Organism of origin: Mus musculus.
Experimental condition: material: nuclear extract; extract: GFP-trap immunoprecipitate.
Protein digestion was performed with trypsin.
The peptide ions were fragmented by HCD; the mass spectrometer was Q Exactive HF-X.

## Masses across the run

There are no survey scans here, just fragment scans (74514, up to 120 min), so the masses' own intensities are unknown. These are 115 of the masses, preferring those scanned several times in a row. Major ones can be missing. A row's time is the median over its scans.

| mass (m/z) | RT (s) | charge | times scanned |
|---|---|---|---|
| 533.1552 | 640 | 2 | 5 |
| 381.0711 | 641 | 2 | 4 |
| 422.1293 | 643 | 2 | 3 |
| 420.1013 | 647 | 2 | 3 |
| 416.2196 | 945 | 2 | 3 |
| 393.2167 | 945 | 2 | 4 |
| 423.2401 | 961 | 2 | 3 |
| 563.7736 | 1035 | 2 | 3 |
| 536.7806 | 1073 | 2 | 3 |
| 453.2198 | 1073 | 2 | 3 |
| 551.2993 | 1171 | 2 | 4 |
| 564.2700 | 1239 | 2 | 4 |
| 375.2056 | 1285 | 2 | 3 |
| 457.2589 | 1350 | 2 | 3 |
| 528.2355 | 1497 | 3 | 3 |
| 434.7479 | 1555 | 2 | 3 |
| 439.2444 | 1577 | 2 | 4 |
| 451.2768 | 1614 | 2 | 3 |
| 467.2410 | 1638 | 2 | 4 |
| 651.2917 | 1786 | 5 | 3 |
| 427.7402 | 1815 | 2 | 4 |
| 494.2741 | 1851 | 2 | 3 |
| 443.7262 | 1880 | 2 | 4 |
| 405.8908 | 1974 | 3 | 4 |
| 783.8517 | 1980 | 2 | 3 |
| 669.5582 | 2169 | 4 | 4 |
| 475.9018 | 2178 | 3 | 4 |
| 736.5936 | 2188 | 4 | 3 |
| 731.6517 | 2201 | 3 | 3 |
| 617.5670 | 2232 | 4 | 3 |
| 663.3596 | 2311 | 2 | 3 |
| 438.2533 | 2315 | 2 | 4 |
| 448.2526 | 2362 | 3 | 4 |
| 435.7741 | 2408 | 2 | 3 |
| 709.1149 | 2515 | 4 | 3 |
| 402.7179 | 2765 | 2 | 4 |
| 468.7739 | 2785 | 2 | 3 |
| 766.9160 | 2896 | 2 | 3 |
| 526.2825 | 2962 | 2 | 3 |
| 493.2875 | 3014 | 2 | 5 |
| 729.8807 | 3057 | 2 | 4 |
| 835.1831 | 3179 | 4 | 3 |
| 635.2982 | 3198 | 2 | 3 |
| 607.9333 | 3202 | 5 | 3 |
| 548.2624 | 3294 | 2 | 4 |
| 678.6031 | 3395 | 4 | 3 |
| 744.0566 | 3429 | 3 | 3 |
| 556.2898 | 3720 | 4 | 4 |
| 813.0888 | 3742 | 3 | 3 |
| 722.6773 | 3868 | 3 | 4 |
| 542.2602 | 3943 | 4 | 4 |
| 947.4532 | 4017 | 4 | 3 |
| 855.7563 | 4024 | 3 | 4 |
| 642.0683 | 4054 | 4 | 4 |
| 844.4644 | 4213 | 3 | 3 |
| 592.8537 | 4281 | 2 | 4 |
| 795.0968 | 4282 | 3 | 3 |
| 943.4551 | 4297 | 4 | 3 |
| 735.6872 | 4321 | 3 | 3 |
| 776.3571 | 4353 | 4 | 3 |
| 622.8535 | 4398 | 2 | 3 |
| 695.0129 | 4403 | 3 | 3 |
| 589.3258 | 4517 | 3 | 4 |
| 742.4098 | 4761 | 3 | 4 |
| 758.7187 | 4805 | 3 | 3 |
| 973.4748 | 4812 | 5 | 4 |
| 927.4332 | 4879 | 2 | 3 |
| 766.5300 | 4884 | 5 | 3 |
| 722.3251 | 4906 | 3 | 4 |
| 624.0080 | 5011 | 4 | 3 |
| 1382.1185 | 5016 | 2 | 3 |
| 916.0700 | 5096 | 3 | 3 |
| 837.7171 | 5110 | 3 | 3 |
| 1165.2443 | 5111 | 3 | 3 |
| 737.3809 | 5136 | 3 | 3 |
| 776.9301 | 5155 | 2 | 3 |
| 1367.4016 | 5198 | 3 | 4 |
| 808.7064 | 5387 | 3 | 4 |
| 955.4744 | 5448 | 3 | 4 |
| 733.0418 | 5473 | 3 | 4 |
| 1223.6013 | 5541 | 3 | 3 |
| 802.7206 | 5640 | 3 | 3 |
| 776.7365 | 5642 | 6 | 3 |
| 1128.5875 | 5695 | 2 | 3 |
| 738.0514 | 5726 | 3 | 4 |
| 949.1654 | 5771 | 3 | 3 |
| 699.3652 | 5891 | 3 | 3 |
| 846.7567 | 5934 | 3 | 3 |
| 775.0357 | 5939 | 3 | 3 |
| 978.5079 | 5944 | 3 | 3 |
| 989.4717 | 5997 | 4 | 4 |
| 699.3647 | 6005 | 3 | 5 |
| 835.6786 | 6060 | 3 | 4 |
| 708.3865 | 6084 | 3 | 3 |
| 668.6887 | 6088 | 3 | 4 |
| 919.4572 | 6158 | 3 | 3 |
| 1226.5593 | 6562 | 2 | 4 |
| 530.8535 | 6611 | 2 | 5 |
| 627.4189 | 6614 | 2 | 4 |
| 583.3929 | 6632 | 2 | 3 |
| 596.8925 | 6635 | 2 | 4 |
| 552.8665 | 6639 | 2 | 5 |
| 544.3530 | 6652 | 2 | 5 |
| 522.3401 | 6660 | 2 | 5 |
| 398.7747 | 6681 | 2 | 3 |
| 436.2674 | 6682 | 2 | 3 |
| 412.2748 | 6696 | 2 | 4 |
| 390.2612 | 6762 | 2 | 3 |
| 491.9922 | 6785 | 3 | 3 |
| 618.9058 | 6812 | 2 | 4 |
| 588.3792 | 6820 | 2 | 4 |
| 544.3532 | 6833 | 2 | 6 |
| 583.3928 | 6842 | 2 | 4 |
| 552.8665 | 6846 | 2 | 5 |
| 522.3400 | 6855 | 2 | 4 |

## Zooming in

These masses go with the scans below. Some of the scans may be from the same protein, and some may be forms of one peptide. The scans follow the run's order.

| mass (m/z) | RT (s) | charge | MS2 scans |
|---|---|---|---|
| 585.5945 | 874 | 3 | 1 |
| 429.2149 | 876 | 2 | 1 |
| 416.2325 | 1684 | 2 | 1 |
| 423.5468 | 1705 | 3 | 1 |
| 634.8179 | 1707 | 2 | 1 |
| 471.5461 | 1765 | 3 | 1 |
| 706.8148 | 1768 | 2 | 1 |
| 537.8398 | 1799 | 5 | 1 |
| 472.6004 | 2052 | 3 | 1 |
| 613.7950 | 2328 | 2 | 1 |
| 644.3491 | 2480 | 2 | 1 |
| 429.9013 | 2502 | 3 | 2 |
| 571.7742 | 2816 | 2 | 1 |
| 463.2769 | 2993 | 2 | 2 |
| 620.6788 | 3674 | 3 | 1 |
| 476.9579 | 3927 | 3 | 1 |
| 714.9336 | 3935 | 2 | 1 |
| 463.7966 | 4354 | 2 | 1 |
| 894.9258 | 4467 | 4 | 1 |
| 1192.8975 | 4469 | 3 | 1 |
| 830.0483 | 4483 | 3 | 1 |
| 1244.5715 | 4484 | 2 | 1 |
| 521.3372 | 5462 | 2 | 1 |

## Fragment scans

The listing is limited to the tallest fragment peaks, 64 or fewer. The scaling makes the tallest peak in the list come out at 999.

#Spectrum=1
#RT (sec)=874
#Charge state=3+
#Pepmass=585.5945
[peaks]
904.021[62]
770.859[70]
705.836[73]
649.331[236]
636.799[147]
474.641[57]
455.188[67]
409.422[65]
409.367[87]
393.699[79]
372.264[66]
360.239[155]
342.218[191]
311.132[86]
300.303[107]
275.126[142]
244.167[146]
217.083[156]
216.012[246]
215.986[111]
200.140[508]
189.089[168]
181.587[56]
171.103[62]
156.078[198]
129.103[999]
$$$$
Assignment: SEEHNDKEHSSDKGR
Confidence: fairly high
Other possibilities: none found
Assigned peaks: 189.09 a2, 217.08 b2, 360.24 y3, 393.70 y7(2+), 636.80 y11(2+), 649.33 y6

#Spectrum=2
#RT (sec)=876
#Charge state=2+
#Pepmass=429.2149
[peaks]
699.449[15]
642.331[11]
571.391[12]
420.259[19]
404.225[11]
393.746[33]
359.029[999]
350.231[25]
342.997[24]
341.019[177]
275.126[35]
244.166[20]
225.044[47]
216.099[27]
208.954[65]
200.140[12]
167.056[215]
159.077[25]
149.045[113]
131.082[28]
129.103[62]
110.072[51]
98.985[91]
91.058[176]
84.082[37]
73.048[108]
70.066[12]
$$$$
Assignment: SQTHTQR
Confidence: fairly high
Other possibilities: none found
Assigned peaks: 110.07 imm. H, 216.10 b2, 404.23 y3, 642.33 y5

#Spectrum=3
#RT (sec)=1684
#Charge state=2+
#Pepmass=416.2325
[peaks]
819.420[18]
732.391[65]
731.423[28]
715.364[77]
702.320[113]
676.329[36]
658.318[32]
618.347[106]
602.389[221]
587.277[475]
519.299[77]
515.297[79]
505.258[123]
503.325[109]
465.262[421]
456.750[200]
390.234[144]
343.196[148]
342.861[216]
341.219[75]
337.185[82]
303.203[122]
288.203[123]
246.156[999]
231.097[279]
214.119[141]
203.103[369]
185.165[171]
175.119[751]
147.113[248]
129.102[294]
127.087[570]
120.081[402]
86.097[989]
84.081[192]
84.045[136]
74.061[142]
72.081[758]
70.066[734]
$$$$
Assignment: VNISDGVK
Confidence: high
Other possibilities: none found
Assigned peaks: 72.08 imm. V, 84.08 imm. K-NH3, 86.10 imm. L/I, 129.10 y1-H2O, 147.11 y1, 214.12 b2, 303.20 y3, 505.26 y5, 618.35 y6, 715.36 y7-NH3, 732.39 y7

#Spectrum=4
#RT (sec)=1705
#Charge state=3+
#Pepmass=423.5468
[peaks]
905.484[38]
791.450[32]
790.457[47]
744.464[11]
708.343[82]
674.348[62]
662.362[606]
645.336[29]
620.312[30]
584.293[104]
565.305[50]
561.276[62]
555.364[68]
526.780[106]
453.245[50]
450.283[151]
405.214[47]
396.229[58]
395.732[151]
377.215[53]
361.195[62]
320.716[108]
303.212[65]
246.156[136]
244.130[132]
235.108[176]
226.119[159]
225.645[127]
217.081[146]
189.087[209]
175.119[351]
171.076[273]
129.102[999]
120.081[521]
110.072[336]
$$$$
Assignment: TDFDKPDFKR
Confidence: high
Other possibilities: none found
Assigned peaks: 120.08 imm. F, 175.12 y1, 189.09 a2, 217.08 b2, 225.65 y3(2+), 244.13 DK internal, 303.21 y2, 395.73 y6(2+), 450.28 y3, 453.25 y7(2+), 526.78 y8(2+), 565.31 y4, 584.29 y9(2+), 645.34 y5-NH3, 662.36 y5, 790.46 y6, 905.48 y7

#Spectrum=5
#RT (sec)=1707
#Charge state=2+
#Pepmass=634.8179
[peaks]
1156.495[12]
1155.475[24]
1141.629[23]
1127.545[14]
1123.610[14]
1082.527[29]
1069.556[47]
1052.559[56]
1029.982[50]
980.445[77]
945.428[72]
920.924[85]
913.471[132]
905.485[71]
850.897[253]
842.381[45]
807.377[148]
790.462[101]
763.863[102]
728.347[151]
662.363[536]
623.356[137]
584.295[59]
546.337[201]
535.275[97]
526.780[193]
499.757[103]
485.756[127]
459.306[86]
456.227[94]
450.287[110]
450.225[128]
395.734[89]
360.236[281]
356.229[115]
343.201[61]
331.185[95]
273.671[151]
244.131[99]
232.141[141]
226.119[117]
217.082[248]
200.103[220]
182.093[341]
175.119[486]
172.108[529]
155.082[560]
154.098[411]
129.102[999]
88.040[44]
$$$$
The same neutral mass as scan 4, at another charge and at about the same time. The peaks in common include scan 4's y1, y3, y5, y6, y6(2+), y7, y8(2+) and y9(2+).
Assignment: TDFDKPDFKR
Confidence: high
Other possibilities: none found
Assigned peaks: 88.04 imm. D, 175.12 y1, 217.08 b2, 395.73 y6(2+), 450.29 y3, 526.78 y8(2+), 584.30 y9(2+), 662.36 y5, 790.46 y6, 905.49 y7, 1052.56 y8

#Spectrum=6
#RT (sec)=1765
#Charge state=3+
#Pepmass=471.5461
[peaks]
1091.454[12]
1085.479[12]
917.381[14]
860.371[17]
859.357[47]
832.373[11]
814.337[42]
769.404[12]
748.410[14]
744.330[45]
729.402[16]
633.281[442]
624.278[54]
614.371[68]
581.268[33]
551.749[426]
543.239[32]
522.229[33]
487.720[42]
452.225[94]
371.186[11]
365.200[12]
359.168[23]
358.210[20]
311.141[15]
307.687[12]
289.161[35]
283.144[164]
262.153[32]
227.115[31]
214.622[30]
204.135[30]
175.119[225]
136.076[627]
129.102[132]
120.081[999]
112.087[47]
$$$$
Assignment: FYSRDYEYNR
Confidence: high
Other possibilities: none found
Assigned peaks: 112.09 imm. R-NH3, 120.08 imm. F, 136.08 imm. Y, 175.12 y1, 283.14 a2, 289.16 y2, 311.14 b2, 359.17 SRD internal, 452.23 y3, 522.23 YSRD internal, 543.24 y8-NH3(2+), 551.75 y8(2+), 581.27 y4, 624.28 y9-H2O(2+), 633.28 y9(2+), 744.33 y5, 859.36 y6

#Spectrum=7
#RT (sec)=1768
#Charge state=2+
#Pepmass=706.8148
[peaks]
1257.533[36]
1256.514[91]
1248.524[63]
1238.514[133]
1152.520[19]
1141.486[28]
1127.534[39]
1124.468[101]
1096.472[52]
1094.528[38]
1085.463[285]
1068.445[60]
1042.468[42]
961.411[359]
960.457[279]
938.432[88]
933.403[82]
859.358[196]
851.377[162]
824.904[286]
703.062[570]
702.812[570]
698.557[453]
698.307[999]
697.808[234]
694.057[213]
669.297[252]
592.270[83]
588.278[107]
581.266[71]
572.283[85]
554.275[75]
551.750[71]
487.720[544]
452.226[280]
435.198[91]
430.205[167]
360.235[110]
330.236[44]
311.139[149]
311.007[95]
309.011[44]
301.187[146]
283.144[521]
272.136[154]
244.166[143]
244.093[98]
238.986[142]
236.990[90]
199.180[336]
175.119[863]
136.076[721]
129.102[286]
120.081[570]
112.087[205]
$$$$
Same neutral mass as scan 6, in a different charge state and at about the same time. Shared peaks include scan 6's b2, y1, y3, y4, y6 and y8(2+).
Assignment: FYSRDYEYNR
Confidence: high
Other possibilities: none found
Assigned peaks: 112.09 imm. R-NH3, 120.08 imm. F, 136.08 imm. Y, 175.12 y1, 272.14 y2-NH3, 283.14 a2, 311.14 b2, 435.20 y3-NH3, 452.23 y3, 551.75 y8(2+), 554.28 b4, 581.27 y4, 669.30 b5, 697.81 prec-H2O(2+), 698.31 prec-NH3(2+), 859.36 y6, 961.41 b7, 1085.46 y8-NH3, 1096.47 a8, 1124.47 b8, 1238.51 b9, 1248.52 y9-NH3

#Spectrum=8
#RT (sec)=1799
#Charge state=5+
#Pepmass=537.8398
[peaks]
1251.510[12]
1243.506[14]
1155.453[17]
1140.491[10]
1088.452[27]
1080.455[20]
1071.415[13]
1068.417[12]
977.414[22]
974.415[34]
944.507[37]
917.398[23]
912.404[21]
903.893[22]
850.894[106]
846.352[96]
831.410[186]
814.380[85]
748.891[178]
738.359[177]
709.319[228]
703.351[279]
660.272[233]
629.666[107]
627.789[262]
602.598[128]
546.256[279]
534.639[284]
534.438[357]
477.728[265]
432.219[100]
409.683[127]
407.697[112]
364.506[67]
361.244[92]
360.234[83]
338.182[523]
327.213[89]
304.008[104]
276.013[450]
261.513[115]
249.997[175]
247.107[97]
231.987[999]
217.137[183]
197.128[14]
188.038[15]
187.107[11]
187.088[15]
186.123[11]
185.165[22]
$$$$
Assignment: QYNRDWQNYYYHHQQDRDR
Confidence: fairly high
Other possibilities: none found
Assigned peaks: 364.51 y8(3+), 477.73 y7(2+), 534.44 prec-NH3(5+), 534.64 prec-NH3(5+) 13C, 546.26 y8(2+), 627.79 y9(2+), 660.27 b5-NH3, 709.32 y10(2+), 846.35 b6-NH3, 974.42 b7-NH3, 1088.45 b8-NH3, 1140.49 y16(2+), 1251.51 b9-NH3

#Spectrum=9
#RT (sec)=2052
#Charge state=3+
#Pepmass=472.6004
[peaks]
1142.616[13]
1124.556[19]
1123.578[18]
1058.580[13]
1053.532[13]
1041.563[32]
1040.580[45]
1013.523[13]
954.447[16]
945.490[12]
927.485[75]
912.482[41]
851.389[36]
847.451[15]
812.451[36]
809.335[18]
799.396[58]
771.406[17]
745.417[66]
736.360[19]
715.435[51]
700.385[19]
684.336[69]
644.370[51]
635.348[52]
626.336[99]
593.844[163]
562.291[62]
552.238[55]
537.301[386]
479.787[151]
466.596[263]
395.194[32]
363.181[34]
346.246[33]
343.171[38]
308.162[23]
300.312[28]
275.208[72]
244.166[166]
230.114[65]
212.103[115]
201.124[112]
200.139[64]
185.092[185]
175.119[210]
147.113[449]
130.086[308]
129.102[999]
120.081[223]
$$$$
Assignment: QTLDELRDVAKK
Confidence: high
Other possibilities: none found
Assigned peaks: 129.10 y1-H2O, 130.09 y1-NH3, 147.11 y1, 200.14 AK internal, 212.10 b2-H2O, 230.11 b2, 275.21 y2, 346.25 y3, 466.60 prec-H2O(3+), 479.79 y8(2+), 537.30 y9(2+), 562.29 b10-H2O(2+), 593.84 y10(2+), 626.34 b11-H2O(2+), 635.35 b11(2+), 644.37 y11(2+), 954.45 b8-NH3, 1053.53 b9-NH3, 1123.58 b10-H2O, 1124.56 b10-NH3

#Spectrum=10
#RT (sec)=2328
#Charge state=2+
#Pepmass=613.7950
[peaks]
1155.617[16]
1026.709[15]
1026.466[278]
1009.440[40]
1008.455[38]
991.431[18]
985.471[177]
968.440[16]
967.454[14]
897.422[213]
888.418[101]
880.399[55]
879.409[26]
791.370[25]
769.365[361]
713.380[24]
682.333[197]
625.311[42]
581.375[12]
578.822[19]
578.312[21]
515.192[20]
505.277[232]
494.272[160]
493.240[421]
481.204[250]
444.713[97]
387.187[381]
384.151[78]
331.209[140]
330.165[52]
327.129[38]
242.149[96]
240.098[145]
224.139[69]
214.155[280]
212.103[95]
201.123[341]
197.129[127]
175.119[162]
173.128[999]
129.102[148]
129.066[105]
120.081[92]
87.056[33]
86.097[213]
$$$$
Assignment: SIEQSGMYGVR
Confidence: high
Other possibilities: none found
Assigned peaks: 86.10 imm. L/I, 173.13 a2, 175.12 y1, 201.12 b2, 330.17 b3, 331.21 y3, 494.27 y4, 625.31 y5, 682.33 y6, 769.37 y7, 879.41 y8-H2O, 880.40 y8-NH3, 897.42 y8, 1008.46 y9-H2O, 1009.44 y9-NH3, 1026.47 y9

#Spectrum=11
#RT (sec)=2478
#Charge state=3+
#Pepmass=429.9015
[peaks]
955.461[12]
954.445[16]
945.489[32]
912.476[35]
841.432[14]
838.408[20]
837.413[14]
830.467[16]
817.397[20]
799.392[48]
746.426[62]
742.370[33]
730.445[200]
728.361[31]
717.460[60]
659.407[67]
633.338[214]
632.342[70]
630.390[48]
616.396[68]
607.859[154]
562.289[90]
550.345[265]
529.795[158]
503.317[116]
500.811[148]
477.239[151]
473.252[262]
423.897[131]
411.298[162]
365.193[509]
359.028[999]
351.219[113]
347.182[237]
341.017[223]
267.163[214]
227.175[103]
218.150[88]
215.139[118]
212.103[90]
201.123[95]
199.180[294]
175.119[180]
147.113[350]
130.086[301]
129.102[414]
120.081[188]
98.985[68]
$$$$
Against scan 9, this peptide measures about 128.10 Da lighter. The peaks in common include that scan's y1. Moved by the same mass, divided by the ion's charge: that scan's y3 to 218.15 (y2 here), y9(2+) to 473.25 (y8(2+) here), y10(2+) to 529.80 (y9(2+) here).
Assignment: QTLDELRDVAK
Confidence: high
Other possibilities: none found
Assigned peaks: 129.10 y1-H2O, 130.09 y1-NH3, 147.11 y1, 201.12 y2-NH3, 212.10 b2-H2O, 218.15 y2, 351.22 y6(2+), 423.90 prec-H2O(3+), 473.25 y8(2+), 477.24 b8-H2O(2+), 529.80 y9(2+), 562.29 b10-H2O(2+), 830.47 y7, 945.49 y8, 954.45 b8-NH3

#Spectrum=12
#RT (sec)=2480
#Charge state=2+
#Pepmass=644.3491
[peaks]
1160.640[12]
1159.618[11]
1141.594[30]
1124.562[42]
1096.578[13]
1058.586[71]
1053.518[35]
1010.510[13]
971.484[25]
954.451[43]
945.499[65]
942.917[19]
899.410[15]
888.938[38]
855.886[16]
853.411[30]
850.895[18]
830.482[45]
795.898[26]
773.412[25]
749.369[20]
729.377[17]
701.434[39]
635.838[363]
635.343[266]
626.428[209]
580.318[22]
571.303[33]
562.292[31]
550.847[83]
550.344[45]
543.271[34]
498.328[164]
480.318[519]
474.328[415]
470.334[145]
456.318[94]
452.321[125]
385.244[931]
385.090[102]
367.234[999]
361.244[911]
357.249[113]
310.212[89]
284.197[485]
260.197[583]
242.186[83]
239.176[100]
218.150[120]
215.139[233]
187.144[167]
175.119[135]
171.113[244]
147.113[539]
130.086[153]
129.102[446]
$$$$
Same neutral mass as scan 11, at another charge and at about the same time. The peaks in common include scan 11's y1, y2, y7 and y8.
Assignment: QTLDELRDVAK
Confidence: high
Other possibilities: none found
Assigned peaks: 129.10 y1-H2O, 130.09 y1-NH3, 147.11 y1, 218.15 y2, 562.29 b10-H2O(2+), 571.30 b10(2+), 580.32 y10(2+), 635.34 prec-H2O(2+), 635.84 prec-NH3(2+), 701.43 y6, 830.48 y7, 945.50 y8, 954.45 b8-NH3, 971.48 b8, 1053.52 b9-NH3, 1058.59 y9, 1124.56 b10-NH3, 1141.59 b10, 1159.62 y10

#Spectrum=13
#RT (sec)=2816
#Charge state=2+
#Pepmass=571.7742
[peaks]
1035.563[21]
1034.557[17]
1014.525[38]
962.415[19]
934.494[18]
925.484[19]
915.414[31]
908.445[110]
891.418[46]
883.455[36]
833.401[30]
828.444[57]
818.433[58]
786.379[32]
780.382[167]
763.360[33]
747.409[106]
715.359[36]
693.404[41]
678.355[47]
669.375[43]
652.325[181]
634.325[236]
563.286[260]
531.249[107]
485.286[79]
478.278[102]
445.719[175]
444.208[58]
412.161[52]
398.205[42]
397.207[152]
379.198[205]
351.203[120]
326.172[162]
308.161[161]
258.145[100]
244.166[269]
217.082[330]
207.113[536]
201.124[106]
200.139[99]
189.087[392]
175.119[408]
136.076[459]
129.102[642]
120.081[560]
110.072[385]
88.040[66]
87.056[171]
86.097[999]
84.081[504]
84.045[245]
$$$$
Assignment: SFQQCAGFVR
Confidence: high
Other possibilities: none found
Assigned peaks: 84.05 imm. Q-NH3, 120.08 imm. F, 175.12 y1, 207.11 a2, 478.28 y4, 652.33 y6, 763.36 y7-NH3, 780.38 y7, 891.42 y8-NH3, 908.45 y8

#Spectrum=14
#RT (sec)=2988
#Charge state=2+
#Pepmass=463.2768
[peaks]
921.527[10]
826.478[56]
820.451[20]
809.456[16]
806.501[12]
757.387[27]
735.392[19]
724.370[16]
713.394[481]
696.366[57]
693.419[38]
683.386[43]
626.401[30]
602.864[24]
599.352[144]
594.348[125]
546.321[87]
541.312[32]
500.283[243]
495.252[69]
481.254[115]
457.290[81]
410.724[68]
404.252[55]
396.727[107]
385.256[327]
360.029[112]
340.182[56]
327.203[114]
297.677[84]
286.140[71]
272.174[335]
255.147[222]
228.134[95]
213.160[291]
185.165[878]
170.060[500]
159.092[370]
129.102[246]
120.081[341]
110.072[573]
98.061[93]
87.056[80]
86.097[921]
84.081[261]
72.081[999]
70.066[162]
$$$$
Assignment: VLNVDIPR
Confidence: high
Other possibilities: none found
Assigned peaks: 70.07 imm. P, 72.08 imm. V, 86.10 imm. L/I, 87.06 imm. N, 185.17 a2, 213.16 b2, 228.13 LN internal, 255.15 y2-NH3, 272.17 y2, 327.20 b3, 385.26 y3, 500.28 y4, 599.35 y5, 696.37 y6-NH3, 713.39 y6, 809.46 y7-NH3, 826.48 y7
Probable second peptide in the scan: WIGLDLVHGKPR, charge 3, m/z 464.27; its peaks: 457.29 y4, 594.35 y5, 693.42 y6, 806.50 y7, 921.53 y8

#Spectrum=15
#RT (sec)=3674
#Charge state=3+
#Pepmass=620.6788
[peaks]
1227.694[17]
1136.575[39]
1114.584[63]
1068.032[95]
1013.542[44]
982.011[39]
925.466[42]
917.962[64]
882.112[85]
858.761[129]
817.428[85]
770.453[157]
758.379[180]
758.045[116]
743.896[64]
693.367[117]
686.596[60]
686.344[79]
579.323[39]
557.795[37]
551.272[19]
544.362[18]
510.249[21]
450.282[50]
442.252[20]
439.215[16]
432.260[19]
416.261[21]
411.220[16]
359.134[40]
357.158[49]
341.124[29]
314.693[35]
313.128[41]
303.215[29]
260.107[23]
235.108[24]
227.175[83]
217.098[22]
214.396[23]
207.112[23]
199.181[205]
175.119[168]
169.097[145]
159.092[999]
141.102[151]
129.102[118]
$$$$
Assignment: LLFSATLTQDPEKLQR
Confidence: high
Other possibilities: none found
Assigned peaks: 175.12 y1, 199.18 a2, 227.18 b2, 416.26 y3, 544.36 y4, 557.80 y9(2+), 743.90 y13(2+), 770.45 y6, 817.43 y14(2+), 1013.54 y8, 1114.58 y9

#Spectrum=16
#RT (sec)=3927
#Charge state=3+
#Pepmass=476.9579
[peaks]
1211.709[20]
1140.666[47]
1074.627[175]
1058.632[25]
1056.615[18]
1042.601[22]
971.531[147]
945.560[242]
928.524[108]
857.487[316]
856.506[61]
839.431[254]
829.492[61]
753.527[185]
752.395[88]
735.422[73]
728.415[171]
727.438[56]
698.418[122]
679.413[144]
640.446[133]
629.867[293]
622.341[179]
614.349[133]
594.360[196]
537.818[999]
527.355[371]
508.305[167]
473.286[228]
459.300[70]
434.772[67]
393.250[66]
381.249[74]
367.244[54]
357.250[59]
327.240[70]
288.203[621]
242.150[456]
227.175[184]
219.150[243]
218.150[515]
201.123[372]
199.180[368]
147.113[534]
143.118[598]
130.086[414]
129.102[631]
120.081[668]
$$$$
Assignment: AGLIPIRFITEAK
Confidence: high
Other possibilities: none found
Assigned peaks: 120.08 imm. F, 129.10 y1-H2O, 130.09 y1-NH3, 147.11 y1, 199.18 LI-CO internal, 201.12 y2-NH3, 218.15 y2, 227.18 LI internal, 242.15 b3, 367.24 PIR internal, 381.25 GLIP internal, 434.77 b8(2+), 537.82 y9(2+), 594.36 y10(2+), 679.41 y12(2+), 1056.62 y9-H2O, 1074.63 y9, 1211.71 b11

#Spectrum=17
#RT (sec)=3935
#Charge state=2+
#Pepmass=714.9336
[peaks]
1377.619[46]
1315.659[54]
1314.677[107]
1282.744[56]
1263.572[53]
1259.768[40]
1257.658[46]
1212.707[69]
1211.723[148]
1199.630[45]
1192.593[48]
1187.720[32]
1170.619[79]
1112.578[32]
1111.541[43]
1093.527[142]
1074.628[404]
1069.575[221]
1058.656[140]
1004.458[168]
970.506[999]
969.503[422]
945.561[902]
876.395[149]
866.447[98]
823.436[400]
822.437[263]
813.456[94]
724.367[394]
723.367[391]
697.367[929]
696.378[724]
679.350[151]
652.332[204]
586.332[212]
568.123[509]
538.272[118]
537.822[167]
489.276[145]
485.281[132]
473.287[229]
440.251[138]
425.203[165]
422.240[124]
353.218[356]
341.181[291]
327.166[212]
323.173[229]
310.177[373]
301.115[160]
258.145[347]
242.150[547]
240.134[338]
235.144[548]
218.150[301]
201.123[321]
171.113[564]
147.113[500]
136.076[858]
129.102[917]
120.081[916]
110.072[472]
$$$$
The same neutral mass as scan 16, at another charge and at about the same time. Shared peaks include that scan's b3, b11, y1, y2, y9 and y9(2+).
Assignment: AGLIPIRFITEAK
Confidence: fairly high
Other possibilities: none found
Assigned peaks: 120.08 imm. F, 129.10 y1-H2O, 147.11 y1, 201.12 y2-NH3, 218.15 y2, 242.15 b3, 537.82 y9(2+), 1074.63 y9, 1187.72 y10, 1211.72 b11, 1282.74 b12
Probable second peptide in the scan: LGSTVFVANLDYK, charge 2, m/z 713.88; its peaks: 171.11 b2, 258.15 b3, 310.18 y2, 425.20 y3, 652.33 y5, 723.37 y6, 822.44 y7, 969.50 y8

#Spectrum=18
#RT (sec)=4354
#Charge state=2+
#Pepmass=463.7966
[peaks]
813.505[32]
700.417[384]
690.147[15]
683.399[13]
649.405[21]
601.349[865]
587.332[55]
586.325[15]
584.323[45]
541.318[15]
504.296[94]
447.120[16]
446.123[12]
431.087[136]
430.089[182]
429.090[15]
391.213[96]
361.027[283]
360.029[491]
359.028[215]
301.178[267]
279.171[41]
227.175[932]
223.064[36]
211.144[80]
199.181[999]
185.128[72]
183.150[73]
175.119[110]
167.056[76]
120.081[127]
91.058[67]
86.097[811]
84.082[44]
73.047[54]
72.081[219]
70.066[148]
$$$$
Assignment: LIVPLLCR
Confidence: high
Other possibilities: none found
Assigned peaks: 70.07 imm. P, 72.08 imm. V, 86.10 imm. L/I, 175.12 y1, 183.15 PL-CO internal, 199.18 a2, 211.14 PL internal, 227.18 b2, 301.18 y5(2+), 391.21 y3, 504.30 y4, 584.32 y5-NH3, 601.35 y5, 700.42 y6, 813.51 y7

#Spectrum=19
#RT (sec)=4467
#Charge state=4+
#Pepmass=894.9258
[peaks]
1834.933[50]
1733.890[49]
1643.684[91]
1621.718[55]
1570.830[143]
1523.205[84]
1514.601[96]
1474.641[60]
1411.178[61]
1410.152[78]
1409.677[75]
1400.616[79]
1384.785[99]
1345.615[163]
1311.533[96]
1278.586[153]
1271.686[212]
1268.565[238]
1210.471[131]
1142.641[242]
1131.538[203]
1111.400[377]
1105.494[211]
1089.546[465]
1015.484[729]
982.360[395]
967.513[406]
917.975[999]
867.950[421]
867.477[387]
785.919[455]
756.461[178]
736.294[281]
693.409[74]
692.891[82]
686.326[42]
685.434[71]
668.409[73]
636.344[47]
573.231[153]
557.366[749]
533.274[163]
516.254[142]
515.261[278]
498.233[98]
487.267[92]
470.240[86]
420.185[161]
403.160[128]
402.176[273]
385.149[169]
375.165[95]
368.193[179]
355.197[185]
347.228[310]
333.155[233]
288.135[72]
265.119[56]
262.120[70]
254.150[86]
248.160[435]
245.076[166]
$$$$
Assignment: ANFSLPEKCDYMDEVTYGELEKEEAQPIVTK
Confidence: high
Other possibilities: none found
Assigned peaks: 245.08 DE internal, 248.16 y2, 262.12 NF internal, 265.12 TY internal, 333.16 b3, 347.23 y3, 355.20 PEK internal, 402.18 b4-H2O, 403.16 b4-NH3, 420.19 b4, 515.26 b5-H2O, 516.25 b5-NH3, 533.27 b5, 557.37 y5, 573.23 PEKCD internal, 636.34 y11(2+), 668.41 y6-NH3, 685.43 y6, 692.89 y12(2+), 736.29 PEKCDY internal, 756.46 y7, 785.92 y14(2+), 867.48 y8-H2O, 917.98 y16(2+), 967.51 y17(2+), 1015.48 y26(3+), 1089.55 y19(2+), 1105.49 b10, 1142.64 y10, 1268.57 b11, 1271.69 y11, 1345.62 y23(2+), 1384.79 y12, 1409.68 y24(2+), 1514.60 b13, 1570.83 y14, 1643.68 b14, 1733.89 y15, 1834.93 y16

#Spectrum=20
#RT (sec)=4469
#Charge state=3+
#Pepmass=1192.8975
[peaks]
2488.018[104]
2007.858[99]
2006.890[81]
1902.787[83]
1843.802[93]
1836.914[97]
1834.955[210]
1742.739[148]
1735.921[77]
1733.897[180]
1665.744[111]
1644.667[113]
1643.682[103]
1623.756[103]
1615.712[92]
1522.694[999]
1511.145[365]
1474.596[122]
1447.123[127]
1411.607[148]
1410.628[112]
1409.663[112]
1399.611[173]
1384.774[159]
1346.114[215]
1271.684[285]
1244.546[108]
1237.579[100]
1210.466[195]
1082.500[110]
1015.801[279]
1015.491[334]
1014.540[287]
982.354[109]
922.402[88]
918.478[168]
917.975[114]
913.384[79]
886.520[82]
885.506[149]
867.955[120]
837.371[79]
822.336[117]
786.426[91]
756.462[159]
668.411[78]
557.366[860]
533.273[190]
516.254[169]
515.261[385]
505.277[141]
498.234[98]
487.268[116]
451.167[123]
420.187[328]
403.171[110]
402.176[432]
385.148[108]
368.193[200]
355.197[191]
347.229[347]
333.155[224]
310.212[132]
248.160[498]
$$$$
Same neutral mass as scan 19, at another charge and at about the same time. Recurring here: scan 19's y5, y7, y11, y12, y15, y16, y16(2+) and y24(2+).
Assignment: ANFSLPEKCDYMDEVTYGELEKEEAQPIVTK
Confidence: high
Other possibilities: none found
Assigned peaks: 248.16 y2, 310.21 PIV internal, 333.16 b3, 347.23 y3, 355.20 PEK internal, 402.18 b4-H2O, 420.19 b4, 505.28 a5, 515.26 b5-H2O, 533.27 b5, 557.37 y5, 756.46 y7, 822.34 b14(2+), 885.51 y8, 913.38 b16-H2O(2+), 917.98 y16(2+), 918.48 y16(2+) 13C, 922.40 b16(2+), 1014.54 y9, 1271.68 y11, 1384.77 y12, 1399.61 b12, 1409.66 y24(2+), 1522.69 y26(2+), 1615.71 b28(2+), 1643.68 b14, 1733.90 y15, 1742.74 b15, 1834.96 y16, 1843.80 b16

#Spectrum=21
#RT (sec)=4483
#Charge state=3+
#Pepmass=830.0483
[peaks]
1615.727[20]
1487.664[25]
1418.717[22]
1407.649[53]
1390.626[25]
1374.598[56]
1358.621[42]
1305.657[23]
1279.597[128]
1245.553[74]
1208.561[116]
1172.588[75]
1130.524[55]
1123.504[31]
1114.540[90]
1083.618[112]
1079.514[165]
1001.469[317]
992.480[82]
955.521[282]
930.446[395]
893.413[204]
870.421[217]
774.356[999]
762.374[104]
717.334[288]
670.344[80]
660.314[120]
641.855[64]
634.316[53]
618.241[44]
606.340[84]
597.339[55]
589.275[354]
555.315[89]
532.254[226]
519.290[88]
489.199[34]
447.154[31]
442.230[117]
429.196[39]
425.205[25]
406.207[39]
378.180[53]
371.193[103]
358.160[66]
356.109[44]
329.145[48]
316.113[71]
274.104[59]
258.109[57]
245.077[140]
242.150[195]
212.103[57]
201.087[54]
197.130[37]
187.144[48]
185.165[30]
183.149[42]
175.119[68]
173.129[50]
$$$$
Assignment: LQEALDAEMLEDEAGVGGAGPGGACK
Confidence: high
Other possibilities: none found
Assigned peaks: 201.09 EA internal, 212.10 GPG internal, 242.15 b2, 245.08 ED internal, 258.11 QE internal, 316.11 DAE internal, 329.15 QEA internal, 358.16 LED internal, 371.19 b3, 378.18 y4, 425.21 b4-NH3, 429.20 EALD internal, 442.23 b4, 447.15 DAEM internal, 489.20 MLED internal, 532.25 y6, 555.32 b5, 589.28 y7, 660.31 y8, 670.34 b6, 717.33 y9, 774.36 y10, 870.42 b8, 930.45 y12, 1001.47 b9, 1114.54 b10, 1130.52 y14, 1245.55 y15, 1358.62 b12, 1374.60 y16, 1487.66 b13, 1615.73 b15
Probable second peptide in the scan: TVNREELLKQAESVMQDLGSSR, charge 3, m/z 830.76; its peaks: 175.12 y1, 406.21 y4, 519.29 y5, 634.32 y6, 762.37 y7, 893.41 y8, 955.52 b8, 992.48 y9, 1079.51 y10, 1083.62 b9, 1208.56 y11, 1279.60 y12, 1407.65 y13

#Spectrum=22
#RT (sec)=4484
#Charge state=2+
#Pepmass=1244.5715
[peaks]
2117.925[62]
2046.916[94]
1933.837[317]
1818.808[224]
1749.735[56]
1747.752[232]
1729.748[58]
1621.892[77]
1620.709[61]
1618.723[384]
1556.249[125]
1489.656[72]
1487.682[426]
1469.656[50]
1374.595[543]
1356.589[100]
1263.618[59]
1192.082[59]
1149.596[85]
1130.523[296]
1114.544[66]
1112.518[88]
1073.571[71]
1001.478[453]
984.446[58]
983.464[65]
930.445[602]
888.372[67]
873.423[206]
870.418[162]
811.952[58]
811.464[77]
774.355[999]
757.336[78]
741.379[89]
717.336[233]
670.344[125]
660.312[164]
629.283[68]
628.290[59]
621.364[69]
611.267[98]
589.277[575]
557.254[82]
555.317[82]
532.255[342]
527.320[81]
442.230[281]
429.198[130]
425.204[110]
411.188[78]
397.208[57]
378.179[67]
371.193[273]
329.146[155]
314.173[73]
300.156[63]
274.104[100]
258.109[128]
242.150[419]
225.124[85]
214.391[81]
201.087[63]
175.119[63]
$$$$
Same neutral mass as scan 21, at another charge and at about the same time. The peaks in common include that scan's y6, y7, y8, y9, y10, y12, y14 and y16.
Assignment: LQEALDAEMLEDEAGVGGAGPGGACK
Confidence: high
Other possibilities: none found
Assigned peaks: 201.09 EA internal, 225.12 b2-NH3, 242.15 b2, 258.11 QE internal, 300.16 ALD internal, 314.17 EAL internal, 329.15 QEA internal, 371.19 b3, 378.18 y4, 425.20 b4-NH3, 429.20 EALD internal, 442.23 b4, 527.32 a5, 532.26 y6, 555.32 b5, 557.25 y14-NH3(2+), 589.28 y7, 660.31 y8, 670.34 b6, 717.34 y9, 741.38 b7, 757.34 y10-NH3, 774.36 y10, 870.42 b8, 873.42 y11, 930.45 y12, 983.46 b9-H2O, 984.45 b9-NH3, 1112.52 y14-H2O, 1114.54 b10, 1130.52 y14, 1356.59 y16-H2O, 1374.60 y16, 1469.66 b13-H2O, 1618.72 y18, 1729.75 y19-H2O, 1747.75 y19, 1818.81 y20, 1933.84 y21, 2046.92 y22, 2117.93 y23

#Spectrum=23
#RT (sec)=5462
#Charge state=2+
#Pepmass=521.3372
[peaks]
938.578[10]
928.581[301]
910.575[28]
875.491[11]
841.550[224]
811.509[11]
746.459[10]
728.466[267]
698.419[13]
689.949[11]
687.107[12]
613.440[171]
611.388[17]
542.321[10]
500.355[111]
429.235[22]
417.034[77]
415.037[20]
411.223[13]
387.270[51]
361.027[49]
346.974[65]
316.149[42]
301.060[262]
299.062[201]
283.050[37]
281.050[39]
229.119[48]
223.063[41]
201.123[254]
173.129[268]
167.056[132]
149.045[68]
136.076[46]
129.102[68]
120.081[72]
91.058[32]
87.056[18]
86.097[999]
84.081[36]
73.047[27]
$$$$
Assignment: ISLDLLRVL
Confidence: high
Other possibilities: none found
Assigned peaks: 86.10 imm. L/I, 173.13 a2, 201.12 b2, 229.12 LD internal, 316.15 SLD internal, 387.27 y3, 411.22 b4-H2O, 429.24 b4, 500.36 y4, 542.32 b5, 613.44 y5, 728.47 y6, 811.51 b7, 841.55 y7, 910.58 b8, 928.58 y8

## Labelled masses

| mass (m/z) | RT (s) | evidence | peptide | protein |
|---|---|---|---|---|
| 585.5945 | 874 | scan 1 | SEEHNDKEHSSDKGR | Rsrc2 |
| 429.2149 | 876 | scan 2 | SQTHTQR | Rsrc2 |
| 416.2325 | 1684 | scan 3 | VNISDGVK | Srbd1 |
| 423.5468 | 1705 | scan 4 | TDFDKPDFKR | Srbd1 |
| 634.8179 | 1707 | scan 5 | TDFDKPDFKR | Srbd1 |
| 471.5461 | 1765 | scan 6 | FYSRDYEYNR | Hnrnpul2 |
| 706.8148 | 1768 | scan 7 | FYSRDYEYNR | Hnrnpul2 |
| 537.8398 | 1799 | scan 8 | QYNRDWQNYYYHHQQDRDR | Hnrnpul2 |
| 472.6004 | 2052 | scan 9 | QTLDELRDVAKK | Srbd1 |
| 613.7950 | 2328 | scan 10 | SIEQSGMYGVR | Cebpzos |
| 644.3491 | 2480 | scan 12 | QTLDELRDVAK | Srbd1 |
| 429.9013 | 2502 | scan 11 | QTLDELRDVAK | Srbd1 |
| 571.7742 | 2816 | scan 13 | SFQQCAGFVR | Srbd1 |
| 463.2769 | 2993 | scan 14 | VLNVDIPR | Srbd1 |
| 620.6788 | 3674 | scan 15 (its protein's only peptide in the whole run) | LLFSATLTQDPEKLQR | Ddx51 (rests on one peptide) |
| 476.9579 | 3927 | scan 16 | AGLIPIRFITEAK | Srbd1 |
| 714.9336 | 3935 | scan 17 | AGLIPIRFITEAK | Srbd1 |
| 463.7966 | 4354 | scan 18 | LIVPLLCR | Srbd1 |
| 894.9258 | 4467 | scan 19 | ANFSLPEKCDYMDEVTYGELEKEEAQPIVTK | Hnrnpul2 |
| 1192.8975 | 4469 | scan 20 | ANFSLPEKCDYMDEVTYGELEKEEAQPIVTK | Hnrnpul2 |
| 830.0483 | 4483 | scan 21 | LQEALDAEMLEDEAGVGGAGPGGACK | Hnrnpul2 |
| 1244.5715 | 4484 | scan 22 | LQEALDAEMLEDEAGVGGAGPGGACK | Hnrnpul2 |
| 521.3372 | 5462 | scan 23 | ISLDLLRVL | Srbd1 |

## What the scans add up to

- Scans 1 and 2: 2 peptides of Arginine/serine-rich coiled-coil protein 2 (Rsrc2, A2RTL5). These scans cover residues 26-40 and 354-360 of its 376 residues.
- Scans 3, 4, 5, 9, 11, 12, 13, 14, 16, 17, 18 and 23: 9 peptides of S1 RNA-binding domain-containing protein 1 (Srbd1, Q497V5). These scans cover residues 261-272, 447-454, 491-498, 753-762, 886-895, 930-942, 964-971 and 974-982 of its 982 residues.
- Scans 6, 7, 8, 19, 20, 21 and 22: 4 peptides of Heterogeneous nuclear ribonucleoprotein U-like protein 2 (Hnrnpul2, Q00PI9). These scans cover residues 33-58, 592-622, 699-708 and 715-733 of its 745 residues.